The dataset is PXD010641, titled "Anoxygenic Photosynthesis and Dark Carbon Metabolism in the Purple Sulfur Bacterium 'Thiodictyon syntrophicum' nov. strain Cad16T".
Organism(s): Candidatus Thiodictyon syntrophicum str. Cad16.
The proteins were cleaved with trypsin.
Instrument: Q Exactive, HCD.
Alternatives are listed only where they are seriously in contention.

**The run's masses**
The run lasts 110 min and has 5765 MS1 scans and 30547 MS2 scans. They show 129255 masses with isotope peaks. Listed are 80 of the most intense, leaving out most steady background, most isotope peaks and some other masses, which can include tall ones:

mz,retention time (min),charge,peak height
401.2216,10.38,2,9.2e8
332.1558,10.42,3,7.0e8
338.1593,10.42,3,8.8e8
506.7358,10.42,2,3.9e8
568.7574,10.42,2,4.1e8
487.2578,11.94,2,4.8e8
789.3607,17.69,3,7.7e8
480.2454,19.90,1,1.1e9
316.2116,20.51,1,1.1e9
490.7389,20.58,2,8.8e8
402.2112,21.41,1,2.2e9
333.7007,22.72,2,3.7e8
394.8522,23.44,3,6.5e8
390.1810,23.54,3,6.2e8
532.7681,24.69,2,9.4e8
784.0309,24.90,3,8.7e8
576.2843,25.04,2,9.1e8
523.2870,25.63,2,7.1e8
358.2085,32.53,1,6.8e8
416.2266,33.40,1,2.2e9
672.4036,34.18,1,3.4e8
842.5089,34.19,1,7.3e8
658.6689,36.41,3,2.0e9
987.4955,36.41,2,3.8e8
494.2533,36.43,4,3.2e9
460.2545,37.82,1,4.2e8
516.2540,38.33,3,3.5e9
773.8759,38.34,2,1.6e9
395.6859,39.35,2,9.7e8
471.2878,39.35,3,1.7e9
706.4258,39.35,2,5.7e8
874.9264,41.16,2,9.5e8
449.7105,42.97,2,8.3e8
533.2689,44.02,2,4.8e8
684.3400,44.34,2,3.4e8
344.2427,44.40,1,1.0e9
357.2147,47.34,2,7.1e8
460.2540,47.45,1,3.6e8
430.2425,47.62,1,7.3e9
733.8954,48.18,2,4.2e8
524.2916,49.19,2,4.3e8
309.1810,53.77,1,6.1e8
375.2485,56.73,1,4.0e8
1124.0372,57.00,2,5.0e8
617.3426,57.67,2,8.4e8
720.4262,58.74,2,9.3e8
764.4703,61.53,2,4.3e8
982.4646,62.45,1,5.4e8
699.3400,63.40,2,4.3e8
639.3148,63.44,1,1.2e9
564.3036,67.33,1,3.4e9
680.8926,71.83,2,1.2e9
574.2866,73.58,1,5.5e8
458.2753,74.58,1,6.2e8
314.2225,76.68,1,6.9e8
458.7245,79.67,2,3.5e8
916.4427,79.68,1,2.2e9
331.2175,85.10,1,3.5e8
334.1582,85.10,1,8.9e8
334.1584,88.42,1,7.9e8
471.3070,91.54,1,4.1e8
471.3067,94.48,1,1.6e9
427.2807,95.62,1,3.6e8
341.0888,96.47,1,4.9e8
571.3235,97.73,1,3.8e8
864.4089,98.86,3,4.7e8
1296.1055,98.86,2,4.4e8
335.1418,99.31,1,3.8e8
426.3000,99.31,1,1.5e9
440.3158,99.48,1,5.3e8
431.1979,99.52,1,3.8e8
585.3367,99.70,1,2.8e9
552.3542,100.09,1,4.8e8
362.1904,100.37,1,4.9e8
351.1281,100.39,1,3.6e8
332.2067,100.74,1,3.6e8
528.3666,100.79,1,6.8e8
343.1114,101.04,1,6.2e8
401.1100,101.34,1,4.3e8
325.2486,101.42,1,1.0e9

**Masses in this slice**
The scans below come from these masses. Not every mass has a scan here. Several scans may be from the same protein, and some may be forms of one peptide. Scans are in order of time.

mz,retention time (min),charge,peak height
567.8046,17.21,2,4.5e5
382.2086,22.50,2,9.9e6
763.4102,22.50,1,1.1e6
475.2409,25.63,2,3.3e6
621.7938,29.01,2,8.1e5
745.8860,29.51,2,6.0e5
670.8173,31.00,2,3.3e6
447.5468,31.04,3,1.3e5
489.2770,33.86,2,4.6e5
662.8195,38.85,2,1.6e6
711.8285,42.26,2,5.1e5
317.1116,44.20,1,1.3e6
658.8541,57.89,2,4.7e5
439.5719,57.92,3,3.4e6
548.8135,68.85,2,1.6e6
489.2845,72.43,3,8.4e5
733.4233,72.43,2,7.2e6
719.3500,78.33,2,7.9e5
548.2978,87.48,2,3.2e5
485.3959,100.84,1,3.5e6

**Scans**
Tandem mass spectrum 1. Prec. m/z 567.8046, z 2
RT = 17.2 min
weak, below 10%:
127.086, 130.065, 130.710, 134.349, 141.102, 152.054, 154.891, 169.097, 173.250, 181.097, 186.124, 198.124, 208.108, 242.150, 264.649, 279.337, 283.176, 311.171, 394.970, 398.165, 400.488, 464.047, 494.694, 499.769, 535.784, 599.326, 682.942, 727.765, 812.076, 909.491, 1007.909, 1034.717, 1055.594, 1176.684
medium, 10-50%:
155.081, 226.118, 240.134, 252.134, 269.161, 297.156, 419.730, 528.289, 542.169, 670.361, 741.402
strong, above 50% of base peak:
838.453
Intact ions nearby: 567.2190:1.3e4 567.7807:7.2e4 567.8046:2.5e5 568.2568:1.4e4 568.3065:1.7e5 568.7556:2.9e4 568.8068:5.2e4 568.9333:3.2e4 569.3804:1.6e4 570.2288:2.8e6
Fragment assignments:
528.289	y6
599.326	y7 +A
670.361	y8 +A
741.402	y9 +A
838.453	y10 +P
419.730	y10^2
909.491	y11 +A
155.081	b2 +GP
226.118	b3 +A
297.156	b4 +A
208.108	b3-18
127.086	a2
198.124	a3
269.161	a4
141.102	int. PA-28
169.097	int. PA
240.134	int. PAA
311.171	int. AAPA
Likeliest peptide: GPAAPAAAPAGGAR 0.99
From: Single-stranded DNA-binding protein (THSYN_02390, A0A2K8U2W3, Candidatus Thiodictyon)

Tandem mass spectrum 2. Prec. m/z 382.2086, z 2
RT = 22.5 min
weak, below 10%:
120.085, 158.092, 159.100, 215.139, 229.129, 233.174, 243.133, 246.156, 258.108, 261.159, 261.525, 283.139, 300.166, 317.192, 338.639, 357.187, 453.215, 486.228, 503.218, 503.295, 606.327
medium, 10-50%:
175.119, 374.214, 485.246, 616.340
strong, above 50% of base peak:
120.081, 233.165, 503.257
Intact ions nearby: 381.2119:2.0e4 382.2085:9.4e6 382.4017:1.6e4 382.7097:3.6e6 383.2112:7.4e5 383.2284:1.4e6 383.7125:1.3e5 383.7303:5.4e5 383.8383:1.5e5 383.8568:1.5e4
Fragment assignments:
175.119	y1 +R
246.156	y2 +A
317.192	y3 +A
374.214	y4 +G
503.257	y5 +E
616.340	y6 +L
261.159	b2 +FL
158.092	y1-17
229.129	y2-17
300.166	y3-17
357.187	y4-17
485.246	y5-18
486.228	y5-17
233.165	a2
215.139	int. LE-28
243.133	int. LE
258.108	int. EGA
120.081	imm(F)
Likeliest peptide: FLEGAAR 0.99
From: ATP synthase subunit c (atpE, A0A2K8UG66, Candidatus Thiodictyon)

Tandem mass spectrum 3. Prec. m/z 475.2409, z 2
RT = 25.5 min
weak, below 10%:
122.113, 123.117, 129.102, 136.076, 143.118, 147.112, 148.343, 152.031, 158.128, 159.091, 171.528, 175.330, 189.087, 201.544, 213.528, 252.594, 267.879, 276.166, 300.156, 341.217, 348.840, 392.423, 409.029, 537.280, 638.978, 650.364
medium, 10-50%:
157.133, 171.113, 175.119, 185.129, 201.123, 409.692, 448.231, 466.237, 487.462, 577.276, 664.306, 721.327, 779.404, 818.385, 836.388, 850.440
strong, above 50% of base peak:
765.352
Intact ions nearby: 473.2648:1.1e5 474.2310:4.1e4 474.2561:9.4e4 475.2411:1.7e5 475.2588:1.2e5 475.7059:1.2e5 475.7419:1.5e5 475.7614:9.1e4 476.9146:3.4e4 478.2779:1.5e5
Fragment assignments:
175.119	y1 +R
448.231	y3 +SW
577.276	y4 +E
664.306	y5 +S
765.352	y6 +T
836.388	y7 +A
185.129	b2 +IA
818.385	y7-18
409.692	y7-18^2
157.133	a2
466.237	prec-18^2
189.087	int. TS
159.091	imm(W)
Likeliest peptide: IATSESWR 0.99
From: Single-stranded DNA-binding protein (THSYN_02390, A0A2K8U2W3, Candidatus Thiodictyon)

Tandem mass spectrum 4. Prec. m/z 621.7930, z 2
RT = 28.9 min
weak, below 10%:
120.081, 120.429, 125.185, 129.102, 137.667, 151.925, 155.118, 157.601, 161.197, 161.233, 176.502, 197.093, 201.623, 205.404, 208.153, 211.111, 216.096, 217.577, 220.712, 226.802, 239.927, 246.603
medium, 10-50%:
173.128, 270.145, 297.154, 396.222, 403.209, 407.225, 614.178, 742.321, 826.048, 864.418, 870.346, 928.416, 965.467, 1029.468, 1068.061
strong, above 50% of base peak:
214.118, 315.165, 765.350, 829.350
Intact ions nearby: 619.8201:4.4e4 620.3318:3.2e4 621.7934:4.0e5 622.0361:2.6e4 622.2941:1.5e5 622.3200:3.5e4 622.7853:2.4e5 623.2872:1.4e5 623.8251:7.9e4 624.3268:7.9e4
Fragment assignments:
742.321	y6
829.350	y7 +S
928.416	y8 +V
1029.468	y9 +T
214.118	b2 +VN
315.165	b3 +T
765.350	y7-64
864.418	y8-64
965.467	y9-64
197.093	b2-17
297.154	b3-18
396.222	b4-18
216.096	int. NT
120.081	imm(F)
Likeliest peptide: VNTVSGEFM[Oxidation]SR 0.90
From: Elongation factor P-like protein (THSYN_28025, A0A2K8UFR8, Candidatus Thiodictyon)

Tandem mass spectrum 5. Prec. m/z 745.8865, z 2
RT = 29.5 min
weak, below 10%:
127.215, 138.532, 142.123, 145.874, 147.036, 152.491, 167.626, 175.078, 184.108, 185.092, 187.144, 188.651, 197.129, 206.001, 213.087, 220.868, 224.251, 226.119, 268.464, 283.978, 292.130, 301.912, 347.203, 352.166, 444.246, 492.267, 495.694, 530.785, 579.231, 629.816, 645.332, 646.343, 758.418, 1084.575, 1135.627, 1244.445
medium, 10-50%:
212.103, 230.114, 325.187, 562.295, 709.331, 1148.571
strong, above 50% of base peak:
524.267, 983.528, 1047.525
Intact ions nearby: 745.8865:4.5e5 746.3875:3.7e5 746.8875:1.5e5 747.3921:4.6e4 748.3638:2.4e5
Fragment assignments:
347.203	y3 +TAR
562.295	y6 +GSA
709.331	y7 +M[Oxidation]
1047.525	y10 +PQI
524.267	y10^2
1148.571	y11 +T
444.246	b4
645.332	y7-64
758.418	y8-64
983.528	y10-64
492.267	y10-64^2
1084.575	y11-64
629.816	y12-18^2
197.129	b2-18
325.187	b3-18
187.144	a2
212.103	int. TQ-18
226.119	int. PQ
230.114	int. TQ
Likeliest peptide: LTQTPQIM[Oxidation]GSATAR 0.90
From: Peptidase C14 (THSYN_00750, A0A2K8U2I8, Candidatus Thiodictyon)

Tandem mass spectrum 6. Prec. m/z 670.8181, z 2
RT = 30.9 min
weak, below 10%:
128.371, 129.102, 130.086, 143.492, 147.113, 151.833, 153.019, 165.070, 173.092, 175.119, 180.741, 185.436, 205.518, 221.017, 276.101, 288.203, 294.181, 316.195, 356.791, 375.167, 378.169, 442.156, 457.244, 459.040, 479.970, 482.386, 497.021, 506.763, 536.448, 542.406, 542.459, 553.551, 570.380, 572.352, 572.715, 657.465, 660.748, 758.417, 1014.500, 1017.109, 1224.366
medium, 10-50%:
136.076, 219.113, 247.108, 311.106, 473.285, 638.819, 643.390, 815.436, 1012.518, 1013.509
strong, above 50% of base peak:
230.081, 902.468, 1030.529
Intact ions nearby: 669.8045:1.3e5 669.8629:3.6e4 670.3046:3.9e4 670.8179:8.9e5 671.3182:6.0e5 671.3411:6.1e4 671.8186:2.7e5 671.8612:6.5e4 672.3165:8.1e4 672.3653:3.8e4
Fragment assignments:
175.119	y1 +R
288.203	y2 +L
473.285	y4 +AN
572.352	y5 +V
643.390	y6 +A
758.417	y7 +D
815.436	y8 +G
902.468	y9 +S
1030.529	y10 +Q
311.106	b2 +YM[Oxidation]
1012.518	y10-18
1013.509	y10-17
506.763	y10-18^2
247.108	b2-64
375.167	b3-64
638.819	prec-64^2
276.101	int. M[Oxidation]Q
136.076	imm(Y)
Likeliest peptide: YM[Oxidation]QSGDAVANLR 0.99
From: Single-stranded DNA-binding protein (THSYN_02390, A0A2K8U2W3, Candidatus Thiodictyon)

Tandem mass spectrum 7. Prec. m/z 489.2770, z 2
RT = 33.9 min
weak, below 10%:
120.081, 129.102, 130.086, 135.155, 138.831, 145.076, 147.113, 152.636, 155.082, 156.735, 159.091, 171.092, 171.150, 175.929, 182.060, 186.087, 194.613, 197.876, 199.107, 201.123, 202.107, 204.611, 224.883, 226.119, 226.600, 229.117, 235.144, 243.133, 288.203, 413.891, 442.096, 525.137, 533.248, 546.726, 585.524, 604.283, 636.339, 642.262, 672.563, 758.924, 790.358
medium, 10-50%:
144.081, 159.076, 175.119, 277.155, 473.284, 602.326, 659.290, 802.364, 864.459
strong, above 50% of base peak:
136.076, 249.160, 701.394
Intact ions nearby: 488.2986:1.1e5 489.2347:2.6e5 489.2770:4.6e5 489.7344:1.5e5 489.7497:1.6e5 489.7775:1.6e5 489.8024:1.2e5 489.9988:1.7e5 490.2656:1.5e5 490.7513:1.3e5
Fragment assignments:
175.119	y1 +R
288.203	y2 +L
473.284	y4 +GQ
602.326	y5 +E
701.394	y6 +V
864.459	y7 +Y
277.155	b2 +IY
249.160	a2
186.087	int. GQ
201.123	int. VE-28
229.117	int. VE
136.076	imm(Y)
Likeliest peptide: IYVEGQLR 0.99
From: Single-stranded DNA-binding protein (THSYN_02390, A0A2K8U2W3, Candidatus Thiodictyon)

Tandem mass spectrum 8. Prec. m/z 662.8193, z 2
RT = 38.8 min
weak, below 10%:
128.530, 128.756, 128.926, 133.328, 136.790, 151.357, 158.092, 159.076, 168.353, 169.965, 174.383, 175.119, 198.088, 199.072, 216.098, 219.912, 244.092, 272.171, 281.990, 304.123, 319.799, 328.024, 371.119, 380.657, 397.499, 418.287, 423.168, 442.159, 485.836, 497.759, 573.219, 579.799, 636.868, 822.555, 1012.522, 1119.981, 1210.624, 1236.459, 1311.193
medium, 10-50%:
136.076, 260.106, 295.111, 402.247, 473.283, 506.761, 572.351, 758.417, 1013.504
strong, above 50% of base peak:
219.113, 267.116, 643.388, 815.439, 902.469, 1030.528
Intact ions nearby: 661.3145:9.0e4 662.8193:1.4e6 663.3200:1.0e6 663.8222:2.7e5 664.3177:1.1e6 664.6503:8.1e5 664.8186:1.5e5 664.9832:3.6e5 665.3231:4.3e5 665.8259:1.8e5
Against scan 6, the neutral mass is about 16.00 Da lighter. The peaks in common include that scan's y1, y4, y5, y6, y7, y8, y9 and y10. Shifted by that mass: scan 6's b2 to 295.111.
Fragment assignments:
175.119	y1 +R
402.247	y3 +NL
473.283	y4 +A
572.351	y5 +V
643.388	y6 +A
758.417	y7 +D
815.439	y8 +G
902.469	y9 +S
1030.528	y10 +Q
295.111	b2 +YM
423.168	b3 +Q
158.092	y1-17
1012.522	y10-18
1013.504	y10-17
506.761	y10-18^2
267.116	a2
198.088	int. QS-18
216.098	int. QS
244.092	int. GDA
260.106	int. MQ
136.076	imm(Y)
Likeliest peptide: YMQSGDAVANLR 0.99
From: Single-stranded DNA-binding protein (THSYN_02390, A0A2K8U2W3, Candidatus Thiodictyon)

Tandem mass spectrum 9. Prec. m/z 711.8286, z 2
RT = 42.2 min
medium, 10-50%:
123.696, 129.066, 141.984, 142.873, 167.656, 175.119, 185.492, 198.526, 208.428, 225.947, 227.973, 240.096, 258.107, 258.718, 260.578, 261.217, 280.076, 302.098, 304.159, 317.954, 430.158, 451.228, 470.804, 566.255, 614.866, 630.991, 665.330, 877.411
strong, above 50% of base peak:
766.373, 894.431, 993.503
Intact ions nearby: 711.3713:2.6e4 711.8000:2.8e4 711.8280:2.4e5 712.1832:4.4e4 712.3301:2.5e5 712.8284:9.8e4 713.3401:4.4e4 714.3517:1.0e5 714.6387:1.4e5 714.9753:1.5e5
Fragment assignments:
175.119	y1 +R
304.159	y2 +E
451.228	y3 +F
566.255	y4 +D
665.330	y5 +V
766.373	y6 +T
894.431	y7 +Q
993.503	y8 +V
302.098	b3 +GDE
430.158	b4 +Q
877.411	y7-17
240.096	int. EQ-18
258.107	int. EQ
Likeliest peptide: GDEQVQTVDFER 0.99
From: Elongation factor P-like protein (THSYN_28025, A0A2K8UFR8, Candidatus Thiodictyon)

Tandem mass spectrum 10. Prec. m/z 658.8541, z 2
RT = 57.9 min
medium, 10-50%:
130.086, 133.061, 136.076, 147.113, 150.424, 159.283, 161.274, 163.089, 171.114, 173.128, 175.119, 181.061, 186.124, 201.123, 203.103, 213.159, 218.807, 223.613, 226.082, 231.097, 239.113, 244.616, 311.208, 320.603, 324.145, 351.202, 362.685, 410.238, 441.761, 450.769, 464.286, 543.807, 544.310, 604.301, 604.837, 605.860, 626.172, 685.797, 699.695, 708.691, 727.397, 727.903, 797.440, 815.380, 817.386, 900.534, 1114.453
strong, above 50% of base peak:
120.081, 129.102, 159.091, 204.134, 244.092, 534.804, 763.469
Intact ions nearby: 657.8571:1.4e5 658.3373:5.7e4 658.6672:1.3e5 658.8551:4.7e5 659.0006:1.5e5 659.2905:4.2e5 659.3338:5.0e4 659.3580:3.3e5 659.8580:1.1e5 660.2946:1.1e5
Fragment assignments:
147.113	y1 +K
204.134	y2 +G
351.202	y3 +F
464.286	y4 +L
763.469	y7 +TVV
900.534	y8 +H
450.769	y8^2
543.807	y9^2 +W
231.097	b2 +TE
129.102	y1-18
130.086	y1-17
186.124	y2-18
441.761	y8-18^2
534.804	y9-18^2
203.103	a2
173.128	int. TV-28
201.123	int. TV
213.159	int. VL
239.113	int. HT
324.145	int. WH
120.081	imm(F)
159.091	imm(W)
Likeliest peptide: TEWHTVVLFGK 0.99
From: Single-stranded DNA-binding protein (THSYN_02390, A0A2K8U2W3, Candidatus Thiodictyon)

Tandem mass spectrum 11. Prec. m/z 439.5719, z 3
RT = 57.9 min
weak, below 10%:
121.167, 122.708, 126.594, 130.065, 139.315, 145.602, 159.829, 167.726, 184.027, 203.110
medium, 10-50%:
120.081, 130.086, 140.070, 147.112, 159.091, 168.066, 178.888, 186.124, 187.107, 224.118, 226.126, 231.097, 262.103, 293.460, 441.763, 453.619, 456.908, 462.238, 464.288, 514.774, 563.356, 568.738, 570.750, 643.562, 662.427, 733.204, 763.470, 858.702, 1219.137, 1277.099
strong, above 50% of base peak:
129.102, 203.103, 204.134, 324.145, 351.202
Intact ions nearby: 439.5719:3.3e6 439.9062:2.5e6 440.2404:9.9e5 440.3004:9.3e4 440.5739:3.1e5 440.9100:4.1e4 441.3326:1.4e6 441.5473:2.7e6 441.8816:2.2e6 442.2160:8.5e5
The same neutral mass as scan 10, at another charge and at about the same time. Shared peaks include that scan's b2, y1, y2, y3, y4 and y7.
Fragment assignments:
147.112	y1 +K
204.134	y2 +G
351.202	y3 +F
464.288	y4 +L
563.356	y5 +V
662.427	y6 +V
763.470	y7 +T
231.097	b2 +TE
129.102	y1-18
130.086	y1-17
186.124	y2-18
187.107	y2-17
441.763	y8-18^2
203.103	a2
324.145	int. WH
120.081	imm(F)
159.091	imm(W)
Likeliest peptide: TEWHTVVLFGK 0.99
From: Single-stranded DNA-binding protein (THSYN_02390, A0A2K8U2W3, Candidatus Thiodictyon)

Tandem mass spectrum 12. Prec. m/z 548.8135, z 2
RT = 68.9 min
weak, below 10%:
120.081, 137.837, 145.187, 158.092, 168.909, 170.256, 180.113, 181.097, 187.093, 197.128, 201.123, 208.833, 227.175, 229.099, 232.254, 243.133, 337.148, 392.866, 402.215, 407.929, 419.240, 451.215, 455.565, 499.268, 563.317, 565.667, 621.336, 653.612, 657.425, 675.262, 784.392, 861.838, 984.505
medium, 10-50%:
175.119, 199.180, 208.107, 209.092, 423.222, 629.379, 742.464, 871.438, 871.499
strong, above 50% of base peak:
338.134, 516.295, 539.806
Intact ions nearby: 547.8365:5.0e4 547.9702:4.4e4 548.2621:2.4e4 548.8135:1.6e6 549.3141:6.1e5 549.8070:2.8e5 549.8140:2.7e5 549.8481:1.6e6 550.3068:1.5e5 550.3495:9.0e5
Fragment assignments:
175.119	y1 +R
419.240	y3 +ML
516.295	y4 +P
629.379	y5 +I
742.464	y6 +L
871.499	y7 +E
158.092	y1-17
402.215	y3-17
499.268	y4-17
208.107	b2-18
209.092	b2-17
337.148	b3-18
338.134	b3-17
451.215	b4-17
563.317	b5-18
539.806	prec-18^2
199.180	int. LI-28
227.175	int. LI
229.099	int. PM
243.133	int. EL
Likeliest peptide: QPELIPMLR 0.99
From: ATP synthase subunit c (atpE, A0A2K8UG66, Candidatus Thiodictyon)

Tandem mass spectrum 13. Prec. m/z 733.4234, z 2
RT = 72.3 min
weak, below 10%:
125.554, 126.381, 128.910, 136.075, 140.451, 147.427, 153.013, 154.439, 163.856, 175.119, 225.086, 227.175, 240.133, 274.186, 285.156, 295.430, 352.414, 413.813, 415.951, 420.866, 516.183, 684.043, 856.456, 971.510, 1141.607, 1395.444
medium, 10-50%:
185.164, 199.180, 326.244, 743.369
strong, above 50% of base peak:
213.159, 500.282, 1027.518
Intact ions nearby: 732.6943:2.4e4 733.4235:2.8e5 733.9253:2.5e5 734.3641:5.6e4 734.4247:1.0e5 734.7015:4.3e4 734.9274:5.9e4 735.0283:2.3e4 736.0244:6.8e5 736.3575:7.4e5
Fragment assignments:
175.119	y1 +R
274.186	y2 +V
500.282	y4 +PE
743.369	y7 +GAD
856.456	y8 +L
1027.518	y10 +GN
213.159	b2 +VI
326.244	b3 +L
185.164	a2
199.180	int. IL-28
227.175	int. IL
285.156	int. IGN
Likeliest peptide: VILIGNLGADPEVR 0.99
From: Single-stranded DNA-binding protein (THSYN_02390, A0A2K8U2W3, Candidatus Thiodictyon)

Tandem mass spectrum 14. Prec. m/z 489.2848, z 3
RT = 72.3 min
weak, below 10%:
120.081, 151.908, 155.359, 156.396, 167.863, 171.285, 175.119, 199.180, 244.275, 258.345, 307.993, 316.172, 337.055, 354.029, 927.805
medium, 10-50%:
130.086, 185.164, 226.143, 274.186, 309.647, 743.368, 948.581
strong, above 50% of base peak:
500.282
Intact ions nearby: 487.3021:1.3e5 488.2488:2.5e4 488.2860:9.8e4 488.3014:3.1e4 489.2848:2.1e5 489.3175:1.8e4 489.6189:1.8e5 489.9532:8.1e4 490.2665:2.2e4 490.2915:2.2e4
The same neutral mass as scan 13, at another charge and at about the same time. Recurring here: scan 13's y1, y2, y4 and y7.
Fragment assignments:
175.119	y1 +R
274.186	y2 +V
500.282	y4 +PE
743.368	y7 +GAD
185.164	a2
Likeliest peptide: VILIGNLGADPEVR 0.90
From: Single-stranded DNA-binding protein (THSYN_02390, A0A2K8U2W3, Candidatus Thiodictyon)

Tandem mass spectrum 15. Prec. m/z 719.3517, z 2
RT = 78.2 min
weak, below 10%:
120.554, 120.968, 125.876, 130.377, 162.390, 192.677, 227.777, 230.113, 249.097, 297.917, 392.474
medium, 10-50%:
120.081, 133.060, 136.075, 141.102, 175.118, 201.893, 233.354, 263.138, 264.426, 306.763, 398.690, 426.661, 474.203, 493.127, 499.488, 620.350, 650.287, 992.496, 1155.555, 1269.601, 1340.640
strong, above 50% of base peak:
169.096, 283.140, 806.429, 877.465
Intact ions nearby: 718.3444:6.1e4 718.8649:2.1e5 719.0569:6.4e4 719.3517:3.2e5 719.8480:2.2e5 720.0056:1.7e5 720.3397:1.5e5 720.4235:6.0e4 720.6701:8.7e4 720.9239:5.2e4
Fragment assignments:
175.118	y1 +R
620.350	y5
806.429	y6 +W
877.465	y7 +A
992.496	y8 +D
1155.555	y9 +Y
1269.601	y10 +N
1340.640	y11 +A
169.096	b2 +PA
283.140	b3 +N
141.102	a2
120.081	imm(F)
136.075	imm(Y)
Likeliest peptide: PANYDAWFNAIR 0.99
From: Peptidase C14 (THSYN_00750, A0A2K8U2I8, Candidatus Thiodictyon)

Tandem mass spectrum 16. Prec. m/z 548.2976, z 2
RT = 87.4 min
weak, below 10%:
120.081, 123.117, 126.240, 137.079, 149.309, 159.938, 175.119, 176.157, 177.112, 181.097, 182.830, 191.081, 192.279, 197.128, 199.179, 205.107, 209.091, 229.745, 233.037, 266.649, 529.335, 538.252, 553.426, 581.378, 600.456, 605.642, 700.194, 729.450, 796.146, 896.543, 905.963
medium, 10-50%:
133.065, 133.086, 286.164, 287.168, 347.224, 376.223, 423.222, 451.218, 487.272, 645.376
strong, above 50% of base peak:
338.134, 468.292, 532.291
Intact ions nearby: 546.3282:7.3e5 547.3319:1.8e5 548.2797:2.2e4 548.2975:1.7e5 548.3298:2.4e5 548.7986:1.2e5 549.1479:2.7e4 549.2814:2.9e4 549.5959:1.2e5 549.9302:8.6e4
Fragment assignments:
175.119	y1 +R
532.291	y4 +PM[Oxidation]L
266.649	y4^2
645.376	y5 +I
209.091	b2 +[Gln->pyro-Glu]-QP
338.134	b3 +E
451.218	b4 +L
468.292	y4-64
581.378	y5-64
191.081	b2-18
181.097	a2
423.222	a4
Likeliest peptide: [Gln->pyro-Glu]-QPELIPM[Oxidation]LR 0.99
From: ATP synthase subunit c (atpE, A0A2K8UG66, Candidatus Thiodictyon)

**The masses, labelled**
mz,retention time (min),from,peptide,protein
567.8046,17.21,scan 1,GPAAPAAAPAGGAR,Single-stranded DNA-binding protein (A0A2K8U2W3)
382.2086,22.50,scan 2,FLEGAAR,atpE
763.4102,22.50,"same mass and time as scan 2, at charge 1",FLEGAAR,atpE
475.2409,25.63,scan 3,IATSESWR,Single-stranded DNA-binding protein (A0A2K8U2W3)
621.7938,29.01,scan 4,VNTVSGEFM[Oxidation]SR,Elongation factor P-like protein (A0A2K8UFR8)
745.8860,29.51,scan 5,LTQTPQIM[Oxidation]GSATAR,Peptidase C14 (A0A2K8U2I8)
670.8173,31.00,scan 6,YM[Oxidation]QSGDAVANLR,Single-stranded DNA-binding protein (A0A2K8U2W3)
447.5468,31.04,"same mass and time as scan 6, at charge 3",YM[Oxidation]QSGDAVANLR,Single-stranded DNA-binding protein (A0A2K8U2W3)
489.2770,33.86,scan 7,IYVEGQLR,Single-stranded DNA-binding protein (A0A2K8U2W3)
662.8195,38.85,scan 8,YMQSGDAVANLR,Single-stranded DNA-binding protein (A0A2K8U2W3)
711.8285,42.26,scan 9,GDEQVQTVDFER,Elongation factor P-like protein (A0A2K8UFR8)
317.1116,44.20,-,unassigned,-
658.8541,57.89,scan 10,TEWHTVVLFGK,Single-stranded DNA-binding protein (A0A2K8U2W3)
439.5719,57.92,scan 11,TEWHTVVLFGK,Single-stranded DNA-binding protein (A0A2K8U2W3)
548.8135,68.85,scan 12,QPELIPMLR,atpE
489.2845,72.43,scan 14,VILIGNLGADPEVR,Single-stranded DNA-binding protein (A0A2K8U2W3)
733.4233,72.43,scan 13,VILIGNLGADPEVR,Single-stranded DNA-binding protein (A0A2K8U2W3)
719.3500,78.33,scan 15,PANYDAWFNAIR,Peptidase C14 (A0A2K8U2I8)
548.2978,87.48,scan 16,[Gln->pyro-Glu]-QPELIPM[Oxidation]LR,atpE
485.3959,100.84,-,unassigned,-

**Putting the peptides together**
- Scans 1, 3, 6, 7, 8, 10, 11, 13 and 14: 6 peptides of Single-stranded DNA-binding protein (THSYN_02390, A0A2K8U2W3, Candidatus Thiodictyon). These scans cover residues 37-70, 81-91, 106-113 and 160-173 of its 194 residues.
- Scans 2, 12 and 16: 2 peptides of ATP synthase subunit c (atpE, A0A2K8UG66, Candidatus Thiodictyon). These scans cover residues 40-55 of its 83 residues.
- Scans 4 and 9: 2 peptides of Elongation factor P-like protein (THSYN_28025, A0A2K8UFR8, Candidatus Thiodictyon). These scans cover residues 57-68 and 176-186 of its 187 residues.
- Scans 5 and 15: 2 peptides of Peptidase C14 (THSYN_00750, A0A2K8U2I8, Candidatus Thiodictyon). These scans cover residues 225-236 and 244-257 of its 263 residues.